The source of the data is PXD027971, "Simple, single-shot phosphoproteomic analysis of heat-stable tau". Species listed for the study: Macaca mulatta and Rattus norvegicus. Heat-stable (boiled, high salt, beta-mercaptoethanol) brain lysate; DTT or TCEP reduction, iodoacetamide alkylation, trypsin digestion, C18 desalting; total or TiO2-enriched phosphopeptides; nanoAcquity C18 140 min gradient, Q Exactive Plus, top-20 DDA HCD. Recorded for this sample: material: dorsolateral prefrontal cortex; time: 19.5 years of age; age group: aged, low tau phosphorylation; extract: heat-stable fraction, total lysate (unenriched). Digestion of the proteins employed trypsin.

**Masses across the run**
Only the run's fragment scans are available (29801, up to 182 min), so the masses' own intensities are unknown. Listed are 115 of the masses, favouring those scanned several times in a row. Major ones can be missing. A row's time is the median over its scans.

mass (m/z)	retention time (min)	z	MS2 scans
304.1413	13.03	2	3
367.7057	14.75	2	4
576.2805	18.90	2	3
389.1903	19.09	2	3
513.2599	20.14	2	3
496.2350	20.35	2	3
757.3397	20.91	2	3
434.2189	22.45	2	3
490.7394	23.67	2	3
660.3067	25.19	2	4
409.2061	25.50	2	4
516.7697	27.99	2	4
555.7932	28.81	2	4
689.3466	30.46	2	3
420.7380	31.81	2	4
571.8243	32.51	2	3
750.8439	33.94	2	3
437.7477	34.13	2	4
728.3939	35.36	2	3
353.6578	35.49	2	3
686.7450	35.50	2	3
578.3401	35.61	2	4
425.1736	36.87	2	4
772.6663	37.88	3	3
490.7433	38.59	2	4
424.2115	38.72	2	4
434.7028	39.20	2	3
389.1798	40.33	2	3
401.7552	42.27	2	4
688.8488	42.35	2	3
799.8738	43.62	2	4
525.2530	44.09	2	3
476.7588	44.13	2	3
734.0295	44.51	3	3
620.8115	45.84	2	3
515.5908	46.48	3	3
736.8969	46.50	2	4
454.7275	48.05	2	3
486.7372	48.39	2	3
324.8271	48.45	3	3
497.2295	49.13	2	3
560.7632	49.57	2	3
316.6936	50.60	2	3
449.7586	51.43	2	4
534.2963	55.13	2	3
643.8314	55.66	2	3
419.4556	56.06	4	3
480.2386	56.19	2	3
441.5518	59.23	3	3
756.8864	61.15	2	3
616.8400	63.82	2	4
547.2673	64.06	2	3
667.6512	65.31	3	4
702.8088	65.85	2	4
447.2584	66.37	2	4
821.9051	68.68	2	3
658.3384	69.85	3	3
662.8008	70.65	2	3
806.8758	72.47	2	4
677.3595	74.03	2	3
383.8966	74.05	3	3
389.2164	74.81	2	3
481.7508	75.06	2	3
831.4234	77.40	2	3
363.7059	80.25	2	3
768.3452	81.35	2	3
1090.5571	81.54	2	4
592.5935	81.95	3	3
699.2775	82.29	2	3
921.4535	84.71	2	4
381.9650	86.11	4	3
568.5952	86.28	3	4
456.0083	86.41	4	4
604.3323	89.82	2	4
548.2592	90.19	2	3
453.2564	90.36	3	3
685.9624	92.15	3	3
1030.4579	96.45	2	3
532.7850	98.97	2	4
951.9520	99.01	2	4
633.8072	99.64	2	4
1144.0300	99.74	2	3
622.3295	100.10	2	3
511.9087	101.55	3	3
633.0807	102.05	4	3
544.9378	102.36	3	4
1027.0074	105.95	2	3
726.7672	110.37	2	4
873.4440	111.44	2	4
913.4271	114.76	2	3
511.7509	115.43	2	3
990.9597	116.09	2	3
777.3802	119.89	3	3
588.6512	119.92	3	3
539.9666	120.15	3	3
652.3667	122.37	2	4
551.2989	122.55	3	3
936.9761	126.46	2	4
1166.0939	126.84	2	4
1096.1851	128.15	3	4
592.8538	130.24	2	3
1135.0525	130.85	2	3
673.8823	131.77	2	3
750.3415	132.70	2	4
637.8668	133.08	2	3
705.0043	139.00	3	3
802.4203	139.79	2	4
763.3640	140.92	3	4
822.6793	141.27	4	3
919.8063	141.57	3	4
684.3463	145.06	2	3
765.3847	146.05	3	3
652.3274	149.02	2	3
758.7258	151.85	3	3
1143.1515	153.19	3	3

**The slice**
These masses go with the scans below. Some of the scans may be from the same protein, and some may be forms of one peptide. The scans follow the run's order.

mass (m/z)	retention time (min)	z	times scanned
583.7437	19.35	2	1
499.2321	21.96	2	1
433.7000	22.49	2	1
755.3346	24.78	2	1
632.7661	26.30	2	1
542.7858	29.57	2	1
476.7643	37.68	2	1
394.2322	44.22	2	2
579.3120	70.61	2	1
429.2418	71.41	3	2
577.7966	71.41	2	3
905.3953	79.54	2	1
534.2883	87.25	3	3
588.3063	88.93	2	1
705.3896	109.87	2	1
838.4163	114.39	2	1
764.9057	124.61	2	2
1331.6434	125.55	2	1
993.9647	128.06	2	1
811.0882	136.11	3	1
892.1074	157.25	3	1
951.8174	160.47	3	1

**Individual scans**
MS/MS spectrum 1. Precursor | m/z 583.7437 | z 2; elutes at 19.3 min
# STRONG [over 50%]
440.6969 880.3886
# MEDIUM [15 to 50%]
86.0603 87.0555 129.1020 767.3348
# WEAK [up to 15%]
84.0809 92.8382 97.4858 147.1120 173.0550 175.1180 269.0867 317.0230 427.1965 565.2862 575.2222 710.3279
Likeliest peptide: unassigned

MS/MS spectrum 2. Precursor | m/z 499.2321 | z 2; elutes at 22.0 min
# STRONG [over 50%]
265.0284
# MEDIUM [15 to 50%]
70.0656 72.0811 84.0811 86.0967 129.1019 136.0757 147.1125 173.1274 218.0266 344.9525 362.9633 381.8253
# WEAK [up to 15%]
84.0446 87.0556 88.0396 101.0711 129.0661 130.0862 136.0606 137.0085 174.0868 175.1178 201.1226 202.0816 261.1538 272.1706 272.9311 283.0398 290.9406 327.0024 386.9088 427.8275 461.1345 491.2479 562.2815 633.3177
Likeliest peptide: NSYAATENK - high, 99%
Protein: BAR/IMD domain-containing adapter protein 2 (EGK_09078, G7NH84)
Marked peaks:
  129.1019 y1-H2O
  84.0811 Imm-K-NH3
  136.0757 Imm-Y
  147.1125 y1
  174.0868 a2
  633.3177 y6
  202.0816 b2
  261.1538 y2
  84.0446 Imm-E-H2O
  130.0862 y1-NH3
  87.0556 a1
  562.2815 y5
  491.2479 y4

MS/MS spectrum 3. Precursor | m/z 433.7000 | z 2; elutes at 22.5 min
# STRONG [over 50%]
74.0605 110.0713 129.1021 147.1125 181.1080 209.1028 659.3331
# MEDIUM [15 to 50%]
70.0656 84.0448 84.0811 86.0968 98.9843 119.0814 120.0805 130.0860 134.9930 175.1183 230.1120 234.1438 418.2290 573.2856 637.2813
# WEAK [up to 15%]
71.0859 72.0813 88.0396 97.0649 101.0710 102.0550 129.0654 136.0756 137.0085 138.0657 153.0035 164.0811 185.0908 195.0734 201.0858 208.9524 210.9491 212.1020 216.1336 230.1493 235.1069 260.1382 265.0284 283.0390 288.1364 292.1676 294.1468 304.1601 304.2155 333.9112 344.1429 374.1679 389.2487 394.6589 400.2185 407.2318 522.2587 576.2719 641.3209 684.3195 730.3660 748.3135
Likeliest peptide: TQDDLM(+15.99)K - high, 99%
Protein: Erythrocyte membrane protein band 4.1 like 3 (EPB41L3, A0A5F7ZP96)
Marked peaks:
  129.1021 y1-H2O
  74.0605 a1
  147.1125 y1
  84.0811 Imm-K-NH3
  84.0448 Imm-Q-NH3
  86.0968 Imm-L/I
  573.2856 y5-CH4SO
  130.0860 y1-NH3
  637.2813 y5
  230.1120 b2
  101.0710 Imm-Q
  294.1468 y2
  748.3135 y6-NH3
  88.0396 Imm-D
  407.2318 y3
  212.1020 b2-H2O
  374.1679 y6-H2O 2+
  230.1493 y2-CH4SO
  522.2587 y4

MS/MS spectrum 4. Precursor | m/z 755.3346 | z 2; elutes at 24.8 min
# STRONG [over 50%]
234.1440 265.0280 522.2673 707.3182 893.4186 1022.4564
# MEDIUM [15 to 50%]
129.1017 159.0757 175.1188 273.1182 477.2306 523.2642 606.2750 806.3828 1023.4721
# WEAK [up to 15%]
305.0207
Likeliest peptide: TGNSQESVTEQDSK - high, 99%
Protein: IGKC*02 (IGKC, A0AA48P8U3)
Marked peaks:
  707.3182 y6
  234.1440 y2
  893.4186 y8
  1022.4564 y9
  159.0757 b2
  129.1017 y1-H2O
  606.2750 y5
  273.1182 b3
  806.3828 y7
  477.2306 y4

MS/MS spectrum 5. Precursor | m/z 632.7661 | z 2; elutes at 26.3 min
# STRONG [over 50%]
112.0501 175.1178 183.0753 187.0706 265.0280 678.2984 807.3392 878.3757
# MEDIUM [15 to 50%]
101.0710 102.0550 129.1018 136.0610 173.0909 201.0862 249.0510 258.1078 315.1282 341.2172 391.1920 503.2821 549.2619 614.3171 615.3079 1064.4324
Likeliest peptide: EAGEAEESATDR - high, 99%
Protein: Phosphoprotein membrane anchor with glycosphingolipid microdomains 1 (PAG1, F7EDD7)
Marked peaks:
  175.1178 y1
  878.3757 y8
  187.0706 int GE
  807.3392 y7
  678.2984 y6
  183.0753 b2-H2O
  102.0550 a1
  1064.4324 y10
  258.1078 b3
  549.2619 y5
  201.0862 b2
  173.0909 a2
  391.1920 y3

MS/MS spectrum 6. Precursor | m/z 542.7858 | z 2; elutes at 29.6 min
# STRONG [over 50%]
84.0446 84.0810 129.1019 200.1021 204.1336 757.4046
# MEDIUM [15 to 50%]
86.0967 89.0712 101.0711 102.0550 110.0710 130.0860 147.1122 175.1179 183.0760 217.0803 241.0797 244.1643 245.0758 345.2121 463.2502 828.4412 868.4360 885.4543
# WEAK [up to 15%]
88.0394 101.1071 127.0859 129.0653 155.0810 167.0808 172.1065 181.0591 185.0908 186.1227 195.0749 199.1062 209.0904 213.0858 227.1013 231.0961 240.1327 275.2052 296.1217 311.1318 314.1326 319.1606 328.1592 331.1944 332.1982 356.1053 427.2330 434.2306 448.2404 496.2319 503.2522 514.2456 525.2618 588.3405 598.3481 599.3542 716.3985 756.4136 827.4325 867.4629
Likeliest peptide: AQQPSEVTPK - high, 99%
Protein: 130 kDa phosphatidylinositol 4,5-biphosphate-dependent ARF1 GTPase-activating protein (EGK_19281, G7N047)
Marked peaks:
  129.1019 y1-H2O
  757.4046 y7
  200.1021 b2
  84.0810 Imm-K-NH3
  84.0446 Imm-E-H2O
  101.0711 Imm-Q
  147.1122 y1
  183.0760 b2-NH3
  244.1643 y2
  102.0550 Imm-E
  130.0860 y1-NH3
  345.2121 y3
  868.4360 y8-NH3
  311.1318 b3-NH3
  514.2456 int PSEVT
  296.1217 int PSE-H2O
  434.2306 y8-H2O 2+
  101.1071 Imm-K
  172.1065 a2
  328.1592 b3
  314.1326 int PSE

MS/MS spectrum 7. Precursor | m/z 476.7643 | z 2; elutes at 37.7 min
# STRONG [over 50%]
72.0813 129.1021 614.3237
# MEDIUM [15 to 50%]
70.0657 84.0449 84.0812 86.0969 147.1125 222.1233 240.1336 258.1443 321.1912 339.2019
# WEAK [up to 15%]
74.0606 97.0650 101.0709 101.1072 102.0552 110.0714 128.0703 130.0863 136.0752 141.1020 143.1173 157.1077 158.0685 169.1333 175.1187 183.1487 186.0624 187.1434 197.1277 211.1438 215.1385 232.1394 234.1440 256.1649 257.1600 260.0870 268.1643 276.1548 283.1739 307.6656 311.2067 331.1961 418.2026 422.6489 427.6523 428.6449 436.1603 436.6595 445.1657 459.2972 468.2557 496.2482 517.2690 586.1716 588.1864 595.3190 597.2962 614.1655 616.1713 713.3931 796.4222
Likeliest peptide: (-17.03)-QKVPVNER - high, 99%
Protein: Peptidase S1 domain-containing protein (EGK_12957, G7NQN4)
Marked peaks:
  614.3237 y5
  72.0813 Imm-V
  240.1336 b2
  84.0812 Imm-K-NH3
  339.2019 b3
  70.0657 Imm-P
  84.0449 a1
  222.1233 b2-H2O
  321.1912 b3-H2O
  307.6656 y5 2+
  175.1187 y1
  102.0552 Imm-E
  713.3931 y6
  169.1333 int VP-CO
  418.2026 y3
  311.2067 a3
  517.2690 y4
  197.1277 int VP
  597.2962 y5-NH3
  101.0709 Imm-Q
  157.1077 y1-H2O
  101.1072 Imm-K
  268.1643 b5 2+

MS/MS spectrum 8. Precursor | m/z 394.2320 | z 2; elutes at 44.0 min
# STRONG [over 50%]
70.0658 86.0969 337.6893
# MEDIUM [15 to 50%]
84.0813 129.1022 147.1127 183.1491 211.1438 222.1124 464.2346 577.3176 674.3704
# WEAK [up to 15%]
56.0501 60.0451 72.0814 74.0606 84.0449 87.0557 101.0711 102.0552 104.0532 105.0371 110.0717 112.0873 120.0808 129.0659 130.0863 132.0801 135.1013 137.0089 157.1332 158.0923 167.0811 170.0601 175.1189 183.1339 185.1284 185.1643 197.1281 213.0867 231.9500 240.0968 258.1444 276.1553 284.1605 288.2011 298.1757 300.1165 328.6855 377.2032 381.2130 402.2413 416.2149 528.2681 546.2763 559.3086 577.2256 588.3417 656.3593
Likeliest peptide: LPLSTEK - high, 99%
Protein: Erythrocyte membrane protein band 4.1 like 3 (EPB41L3, A0A5F7ZP96)
Marked peaks:
  86.0969 Imm-L/I
  70.0658 Imm-P
  337.6893 y6 2+
  464.2346 y4
  674.3704 y6
  183.1491 a2
  577.3176 y5
  129.1022 y1-H2O
  211.1438 b2
  84.0813 Imm-K-NH3
  147.1127 y1
  84.0449 Imm-E-H2O
  130.0863 y1-NH3
  102.0552 Imm-E
  377.2032 y3
  298.1757 int PLS
  276.1553 y2
  258.1444 y2-H2O
  528.2681 int PLSTE
  60.0451 Imm-S
  74.0606 Imm-T
  559.3086 y5-H2O
  328.6855 y6-H2O 2+
  656.3593 y6-H2O

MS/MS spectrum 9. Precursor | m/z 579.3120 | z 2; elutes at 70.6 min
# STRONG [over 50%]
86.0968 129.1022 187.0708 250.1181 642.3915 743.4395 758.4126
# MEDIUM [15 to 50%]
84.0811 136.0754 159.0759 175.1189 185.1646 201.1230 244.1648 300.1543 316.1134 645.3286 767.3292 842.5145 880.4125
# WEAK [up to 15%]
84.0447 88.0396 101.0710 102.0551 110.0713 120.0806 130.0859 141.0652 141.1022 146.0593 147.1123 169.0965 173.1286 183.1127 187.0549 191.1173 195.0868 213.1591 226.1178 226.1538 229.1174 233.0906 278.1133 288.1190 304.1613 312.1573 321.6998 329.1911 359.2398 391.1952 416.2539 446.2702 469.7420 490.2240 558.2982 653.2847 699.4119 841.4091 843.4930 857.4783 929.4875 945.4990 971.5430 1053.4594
Likeliest peptide: GEEVTPVSAIR - high, 99%
Protein: Erythrocyte membrane protein band 4.1 like 3 (EPB41L3, A0A5F7ZP96)
Marked peaks:
  642.3915 y6
  86.0968 Imm-L/I
  187.0708 b2
  743.4395 y7
  159.0759 a2
  316.1134 b3
  175.1189 y1
  842.5145 y8
  102.0551 Imm-E
  84.0447 Imm-E-H2O
  971.5430 y9
  446.2702 y4
  288.1190 a3
  321.6998 y6 2+
  359.2398 y3

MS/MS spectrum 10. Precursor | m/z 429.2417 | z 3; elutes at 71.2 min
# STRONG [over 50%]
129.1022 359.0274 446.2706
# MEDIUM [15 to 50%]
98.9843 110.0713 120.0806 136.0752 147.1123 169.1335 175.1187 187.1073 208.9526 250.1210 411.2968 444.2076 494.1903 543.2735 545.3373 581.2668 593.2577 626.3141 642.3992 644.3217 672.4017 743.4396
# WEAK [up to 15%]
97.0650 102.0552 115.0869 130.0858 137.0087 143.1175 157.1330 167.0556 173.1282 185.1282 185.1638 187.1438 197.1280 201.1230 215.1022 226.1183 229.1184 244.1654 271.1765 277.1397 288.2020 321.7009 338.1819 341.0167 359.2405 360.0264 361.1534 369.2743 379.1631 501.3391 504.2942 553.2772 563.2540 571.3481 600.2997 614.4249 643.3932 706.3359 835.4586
Relative to scan 9, this peptide measures about 128.09 Da heavier. The peaks in common include that scan's y1, y3, y4, y6, y6 2+ and y7. Moved by the same mass: that scan's b3 to 444.2076 (b4 here).
Likeliest peptide: KGEEVTPVSAIR - high, 99%
Protein: Erythrocyte membrane protein band 4.1 like 3 (EPB41L3, A0A5F7ZP96)
Marked peaks:
  446.2706 y4
  743.4396 y7
  642.3992 y6
  175.1187 y1
  545.3373 y5
  644.3217 b6
  543.2735 b5
  626.3141 b6-H2O
  444.2076 b4
  321.7009 y6 2+
  359.2405 y3
  271.1765 y2-NH3
  288.2020 y2
  102.0552 Imm-E

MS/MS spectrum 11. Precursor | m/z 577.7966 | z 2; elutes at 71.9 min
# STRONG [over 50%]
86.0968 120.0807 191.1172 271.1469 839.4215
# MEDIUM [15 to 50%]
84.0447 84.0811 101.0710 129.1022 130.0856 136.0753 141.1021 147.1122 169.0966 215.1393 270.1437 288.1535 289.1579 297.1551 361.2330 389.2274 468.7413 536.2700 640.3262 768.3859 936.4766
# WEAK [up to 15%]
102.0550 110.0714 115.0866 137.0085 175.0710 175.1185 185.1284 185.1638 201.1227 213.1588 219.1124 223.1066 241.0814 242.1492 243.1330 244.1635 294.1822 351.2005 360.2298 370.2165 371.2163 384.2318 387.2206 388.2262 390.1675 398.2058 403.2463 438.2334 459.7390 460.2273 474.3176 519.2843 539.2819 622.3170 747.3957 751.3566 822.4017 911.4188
Likeliest peptide: AFPAQTTSGFK - high, 99%
Protein: BAR/IMD domain-containing adapter protein 2 (EGK_09078, G7NH84)
Marked peaks:
  120.0807 Imm-F
  191.1172 a2
  839.4215 y8
  468.7413 y9 2+
  936.4766 y9
  768.3859 y7
  270.1437 y5 2+
  141.1021 int PA-CO
  129.1022 y1-H2O
  84.0811 Imm-K-NH3
  640.3262 y6
  169.0966 int PA
  147.1122 y1
  130.0856 y1-NH3
  297.1551 int PAQ
  84.0447 Imm-Q-NH3
  101.0710 Imm-Q
  751.3566 y7-NH3
  219.1124 b2
  438.2334 y4
  539.2819 y5
  459.7390 y9-H2O 2+
  351.2005 y3
  622.3170 y6-H2O
  460.2273 y9-NH3 2+
  822.4017 y8-NH3
  294.1822 y2

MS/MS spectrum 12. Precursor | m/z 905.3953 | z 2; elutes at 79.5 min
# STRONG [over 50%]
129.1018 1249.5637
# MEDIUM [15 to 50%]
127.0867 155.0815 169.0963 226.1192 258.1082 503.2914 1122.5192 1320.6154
Likeliest peptide: EQC(+57.02)AAGAGC(+57.02)C(+57.02)LQSAIGR isolated at M+1 - fairly high, 90%
Protein: Tenascin (EGK_07387, G7NG34)
Marked peaks:
  1249.5637 y12
  1320.6154 y13
  503.2914 y5
  258.1082 b2

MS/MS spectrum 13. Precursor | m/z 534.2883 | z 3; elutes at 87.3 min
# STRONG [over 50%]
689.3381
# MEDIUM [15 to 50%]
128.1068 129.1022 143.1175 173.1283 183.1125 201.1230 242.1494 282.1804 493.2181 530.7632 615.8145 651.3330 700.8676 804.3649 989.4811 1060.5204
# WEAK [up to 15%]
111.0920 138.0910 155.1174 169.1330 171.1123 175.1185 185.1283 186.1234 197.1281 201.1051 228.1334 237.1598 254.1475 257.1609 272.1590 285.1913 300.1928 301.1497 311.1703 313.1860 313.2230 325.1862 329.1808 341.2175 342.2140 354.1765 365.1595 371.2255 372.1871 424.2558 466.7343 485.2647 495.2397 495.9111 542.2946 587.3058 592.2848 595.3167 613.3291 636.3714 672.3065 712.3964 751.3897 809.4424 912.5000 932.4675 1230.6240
Likeliest peptide: unassigned

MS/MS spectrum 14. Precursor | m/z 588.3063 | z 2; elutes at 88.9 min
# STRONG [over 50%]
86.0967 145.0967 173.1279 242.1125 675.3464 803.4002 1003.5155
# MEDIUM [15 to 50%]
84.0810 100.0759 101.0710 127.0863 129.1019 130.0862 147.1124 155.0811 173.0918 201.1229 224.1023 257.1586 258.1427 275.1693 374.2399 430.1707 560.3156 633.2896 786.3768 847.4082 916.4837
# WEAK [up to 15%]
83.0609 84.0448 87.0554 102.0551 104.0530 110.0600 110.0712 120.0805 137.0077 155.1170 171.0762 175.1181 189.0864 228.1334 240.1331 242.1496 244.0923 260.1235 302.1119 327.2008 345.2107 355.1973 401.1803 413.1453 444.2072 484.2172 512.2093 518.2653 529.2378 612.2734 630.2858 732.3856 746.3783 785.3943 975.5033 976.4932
Likeliest peptide: ATSIQDWVQK - high, 99%
Protein: Peptidase S1 domain-containing protein (EGK_12957, G7NQN4)
Marked peaks:
  803.4002 y6
  173.1279 int SI-CO
  86.0967 Imm-L/I
  242.1125 b3-H2O
  145.0967 a2
  1003.5155 y8
  675.3464 y5
  560.3156 y4
  129.1019 y1-H2O
  786.3768 y6-NH3
  173.0918 b2
  147.1124 y1
  275.1693 y2
  916.4837 y7
  155.0811 b2-H2O
  84.0810 Imm-K-NH3
  258.1427 y2-NH3
  374.2399 y3
  257.1586 y2-H2O
  130.0862 y1-NH3
  201.1229 int SI
  430.1707 int QDW
  101.0710 Imm-Q
  244.0923 int QD
  84.0448 Imm-Q-NH3
  785.3943 y6-H2O
  529.2378 int QDWV
  302.1119 int DW
  444.2072 int SIQD
  228.1334 int VQ
  189.0864 int TS
  401.1803 int DWV
  260.1235 b3
  171.0762 int TS-H2O
  242.1496 int IQ
  355.1973 b4-H2O

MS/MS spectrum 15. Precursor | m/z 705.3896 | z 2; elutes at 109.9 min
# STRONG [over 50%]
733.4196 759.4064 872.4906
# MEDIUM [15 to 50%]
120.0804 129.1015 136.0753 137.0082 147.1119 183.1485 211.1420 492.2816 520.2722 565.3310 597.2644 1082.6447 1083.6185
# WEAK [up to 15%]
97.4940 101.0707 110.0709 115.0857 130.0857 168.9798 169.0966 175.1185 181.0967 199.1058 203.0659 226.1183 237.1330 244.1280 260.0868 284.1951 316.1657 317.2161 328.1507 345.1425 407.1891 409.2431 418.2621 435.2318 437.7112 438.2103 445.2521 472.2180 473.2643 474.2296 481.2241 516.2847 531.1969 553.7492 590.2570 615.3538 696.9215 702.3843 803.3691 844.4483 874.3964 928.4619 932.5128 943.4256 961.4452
Likeliest peptide: EPTPILGSVAAAAGR - high, 99%
Protein: Thymopoietin (TMPO, F7HAU0)
Marked peaks:
  759.4064 y9
  872.4906 y10
  520.2722 b5-H2O
  284.1951 int ILG
  199.1058 a2
  516.2847 y6
  615.3538 y7
  407.1891 b4-H2O
  702.3843 y8
  175.1185 y1
  445.2521 y5
  328.1507 b3
  244.1280 int GSV
  409.2431 int PTPI
  226.1183 int GSV-H2O

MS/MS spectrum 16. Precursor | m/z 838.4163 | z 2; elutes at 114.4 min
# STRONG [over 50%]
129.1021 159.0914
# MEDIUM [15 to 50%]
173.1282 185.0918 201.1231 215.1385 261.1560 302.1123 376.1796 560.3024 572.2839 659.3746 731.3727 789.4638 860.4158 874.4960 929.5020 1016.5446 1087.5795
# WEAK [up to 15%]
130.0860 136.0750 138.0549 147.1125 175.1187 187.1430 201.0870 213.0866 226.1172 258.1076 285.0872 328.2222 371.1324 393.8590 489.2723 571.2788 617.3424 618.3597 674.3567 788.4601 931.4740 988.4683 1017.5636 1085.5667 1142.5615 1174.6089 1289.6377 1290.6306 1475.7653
Likeliest peptide: SLWDSASGGGVVAIDNK - high, 99%
Protein: TSC22 domain family member 2 (EGK_12004, A0A8J8XVC1)
Marked peaks:
  159.0914 Imm-W
  129.1021 y1-H2O
  173.1282 a2
  560.3024 y5
  1016.5446 y11
  376.1796 y3
  929.5020 y10
  201.1231 b2
  659.3746 y6
  1087.5795 y12
  261.1560 y2
  302.1123 int WD
  147.1125 y1
  1290.6306 y14 isotope
  1289.6377 y14
  1174.6089 y13
  489.2723 y4
  130.0860 y1-NH3

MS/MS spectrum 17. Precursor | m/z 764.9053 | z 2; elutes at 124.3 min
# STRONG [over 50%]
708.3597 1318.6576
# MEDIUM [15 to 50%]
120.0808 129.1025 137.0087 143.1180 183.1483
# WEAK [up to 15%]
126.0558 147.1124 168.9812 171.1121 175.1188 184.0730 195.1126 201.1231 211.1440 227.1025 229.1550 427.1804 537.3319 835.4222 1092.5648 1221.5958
Likeliest peptide: IPPESAVDTMLTVR - fairly high, 90%
Protein: Phosphoprotein membrane anchor with glycosphingolipid microdomains 1 (PAG1, F7EDD7)
Marked peaks:
  1318.6576 y12
  708.3597 y13 2+
  183.1483 a2
  143.1180 int AV-CO
  1092.5648 y10
  227.1025 int PE
  835.4222 y7
  1221.5958 y11
  175.1188 y1
  211.1440 b2
  195.1126 int PP
  171.1121 int AV
  201.1231 int TV

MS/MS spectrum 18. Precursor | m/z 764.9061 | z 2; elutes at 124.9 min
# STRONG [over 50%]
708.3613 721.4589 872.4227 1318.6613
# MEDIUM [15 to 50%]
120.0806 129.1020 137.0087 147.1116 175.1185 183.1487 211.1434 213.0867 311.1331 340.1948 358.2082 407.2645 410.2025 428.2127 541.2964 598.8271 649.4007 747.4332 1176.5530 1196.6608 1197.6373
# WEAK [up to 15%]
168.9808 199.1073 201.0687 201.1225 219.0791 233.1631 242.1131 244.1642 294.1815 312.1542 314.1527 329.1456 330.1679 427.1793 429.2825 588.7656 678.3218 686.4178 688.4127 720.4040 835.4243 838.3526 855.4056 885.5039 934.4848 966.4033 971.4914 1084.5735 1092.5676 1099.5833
Same precursor as scan 17. Shared peaks include scan 17's b2, y1, y7, y10, y12 and y13 2+.
Likeliest peptide: IPPESAVDTMLTVR - high, 99%
Protein: Phosphoprotein membrane anchor with glycosphingolipid microdomains 1 (PAG1, F7EDD7)
Marked peaks:
  708.3613 y13 2+
  1318.6613 y12
  183.1487 a2
  358.2082 y3-NH3
  175.1185 y1
  211.1434 b2
  720.4040 y6
  1092.5676 y10
  835.4243 y7

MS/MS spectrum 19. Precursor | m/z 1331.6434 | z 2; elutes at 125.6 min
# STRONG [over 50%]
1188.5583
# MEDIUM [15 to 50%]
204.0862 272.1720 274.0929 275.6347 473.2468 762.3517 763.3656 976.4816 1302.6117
Likeliest peptide: QQLPTFLQQM(+15.99)QNPDTLSAMSNPR isolated at M+1 - medium, 75% / QQLP(+15.99)TFLQQMQNPDTLSAMSNPR isolated at M+1 - very low, 10%
Protein: Ubiquilin 1 (UBQLN1, G7NGE8)
Marked peaks for the first candidate:
  1188.5583 y11
  762.3517 y7
  976.4816 y9
  1302.6117 y12
  473.2468 y4
  272.1720 y2

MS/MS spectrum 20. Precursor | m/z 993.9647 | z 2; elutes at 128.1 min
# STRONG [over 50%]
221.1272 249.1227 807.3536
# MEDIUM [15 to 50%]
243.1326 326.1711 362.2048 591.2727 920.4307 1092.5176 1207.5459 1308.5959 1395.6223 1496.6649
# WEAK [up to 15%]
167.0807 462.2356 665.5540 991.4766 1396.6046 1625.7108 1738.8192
Likeliest peptide: TFLETSTDTAITN(+0.98)EWEK - high, 98%
Protein: Erythrocyte membrane protein band 4.1 like 3 (EPB41L3, A0A5F7ZP96)
Marked peaks:
  249.1227 b2
  221.1272 a2
  807.3536 y6
  1395.6223 y12
  1308.5959 y11
  362.2048 b3
  243.1326 int LE
  591.2727 y4
  1496.6649 y13
  920.4307 y7
  1092.5176 y9
  1207.5459 y10
  1738.8192 y15
  1625.7108 y14
  462.2356 y3
  991.4766 y8

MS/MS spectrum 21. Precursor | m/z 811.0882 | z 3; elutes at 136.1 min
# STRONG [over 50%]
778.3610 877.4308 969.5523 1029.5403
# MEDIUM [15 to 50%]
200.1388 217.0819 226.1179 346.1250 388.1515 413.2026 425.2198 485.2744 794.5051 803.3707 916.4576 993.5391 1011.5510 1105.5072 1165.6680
Likeliest peptide: SEEIKDTILPTVDLVSQETGEK - fairly high, 90%
Protein: non-specific serine/threonine protein kinase (EGK_20041, G7N128)
Marked peaks:
  778.3610 y7
  877.4308 y8
  1029.5403 b9
  413.2026 int PTVD
  916.4576 b8
  803.3707 b7
  346.1250 b3
  217.0819 b2
  1011.5510 b9-H2O

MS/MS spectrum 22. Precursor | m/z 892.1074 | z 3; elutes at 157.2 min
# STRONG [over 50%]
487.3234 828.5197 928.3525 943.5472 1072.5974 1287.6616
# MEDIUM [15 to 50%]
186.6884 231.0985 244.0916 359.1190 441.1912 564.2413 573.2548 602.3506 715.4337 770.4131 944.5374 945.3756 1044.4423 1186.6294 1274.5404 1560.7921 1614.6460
Likeliest peptide: QDDKDDLDVTELTNEDLLDQLVK - high, 99%
Protein: Thymopoietin (TMPO, F7HAU0)
Marked peaks:
  1287.6616 y11
  943.5472 y8
  928.3525 b8-NH3
  1072.5974 y9
  487.3234 y4
  828.5197 y7
  1186.6294 y10
  945.3756 b8
  715.4337 y6
  1044.4423 b9
  244.0916 b2
  564.2413 b10-H2O 2+
  602.3506 y5
  1274.5404 b11
  231.0985 int TE
  359.1190 b3
  573.2548 b10 2+

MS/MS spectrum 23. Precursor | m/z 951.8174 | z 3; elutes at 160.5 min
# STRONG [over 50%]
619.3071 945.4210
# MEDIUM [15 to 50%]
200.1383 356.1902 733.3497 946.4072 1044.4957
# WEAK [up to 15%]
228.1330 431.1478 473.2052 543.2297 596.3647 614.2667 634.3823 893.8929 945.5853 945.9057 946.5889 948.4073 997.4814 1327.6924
Likeliest peptide: NIQVDEADLLTWQGLIVPDNPPYDK - fairly high, 90%
Protein: E2 ubiquitin-conjugating enzyme (UBE2L3, A0A1D5QQB8) (or a close relative)
Marked peaks:
  945.4210 y8
  619.3071 y5
  1044.4957 y9
  733.3497 y6
  200.1383 a2
  356.1902 b3
  1327.6924 y12
  228.1330 b2

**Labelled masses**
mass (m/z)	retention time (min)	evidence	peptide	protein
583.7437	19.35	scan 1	no label	-
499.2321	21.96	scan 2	NSYAATENK	BAR/IMD domain-containing adapter protein 2 (G7NH84)
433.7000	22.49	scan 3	TQDDLM(+15.99)K	EPB41L3
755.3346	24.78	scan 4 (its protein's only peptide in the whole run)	TGNSQESVTEQDSK	IGKC (rests on one peptide)
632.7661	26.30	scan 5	EAGEAEESATDR	PAG1
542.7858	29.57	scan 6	AQQPSEVTPK	130 kDa phosphatidylinositol 4,5-biphosphate-dependent ARF1 GTPase-activating protein (G7N047)
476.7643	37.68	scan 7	(-17.03)-QKVPVNER	Peptidase S1 domain-containing protein (G7NQN4)
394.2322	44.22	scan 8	LPLSTEK	EPB41L3
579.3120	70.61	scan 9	GEEVTPVSAIR	EPB41L3
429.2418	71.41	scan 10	KGEEVTPVSAIR	EPB41L3
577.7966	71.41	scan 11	AFPAQTTSGFK	BAR/IMD domain-containing adapter protein 2 (G7NH84)
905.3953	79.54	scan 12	EQC(+57.02)AAGAGC(+57.02)C(+57.02)LQSAIGR isolated at M+1	Tenascin (G7NG34)
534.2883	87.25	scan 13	no label	-
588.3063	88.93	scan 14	ATSIQDWVQK	Peptidase S1 domain-containing protein (G7NQN4)
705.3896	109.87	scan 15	EPTPILGSVAAAAGR	TMPO
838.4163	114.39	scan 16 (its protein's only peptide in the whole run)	SLWDSASGGGVVAIDNK	TSC22 domain family member 2 (A0A8J8XVC1) (rests on one peptide)
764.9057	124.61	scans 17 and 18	IPPESAVDTMLTVR	PAG1
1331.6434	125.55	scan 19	QQLPTFLQQM(+15.99)QNPDTLSAMSNPR isolated at M+1 (site uncertain)	UBQLN1
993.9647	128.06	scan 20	TFLETSTDTAITN(+0.98)EWEK	EPB41L3
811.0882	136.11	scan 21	SEEIKDTILPTVDLVSQETGEK	non-specific serine/threonine protein kinase (G7N128)
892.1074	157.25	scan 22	QDDKDDLDVTELTNEDLLDQLVK	TMPO
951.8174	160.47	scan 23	NIQVDEADLLTWQGLIVPDNPPYDK	UBE2L3 (or a close relative)

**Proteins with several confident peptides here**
- Scans 2 and 11: 2 peptides of BAR/IMD domain-containing adapter protein 2 (EGK_09078, G7NH84). These scans cover residues 335-343 and 461-471 of its 536 residues.
- Scans 3, 8, 9, 10 and 20: 5 peptides of Erythrocyte membrane protein band 4.1 like 3 (EPB41L3, A0A5F7ZP96). These scans cover residues 650-661, 887-893, 904-920 and 1309-1315 of its 1552 residues.
- Scans 5, 17 and 18: 2 peptides of Phosphoprotein membrane anchor with glycosphingolipid microdomains 1 (PAG1, F7EDD7). These scans cover residues 136-149 and 275-286 of its 432 residues.
- Scans 7 and 14: 2 peptides of Peptidase S1 domain-containing protein (EGK_12957, G7NQN4). These scans cover residues 235-242 and 373-382 of its 387 residues.
- Scans 15 and 22: 2 peptides of Thymopoietin (TMPO, F7HAU0). These scans cover residues 72-86 and 104-126 of its 695 residues.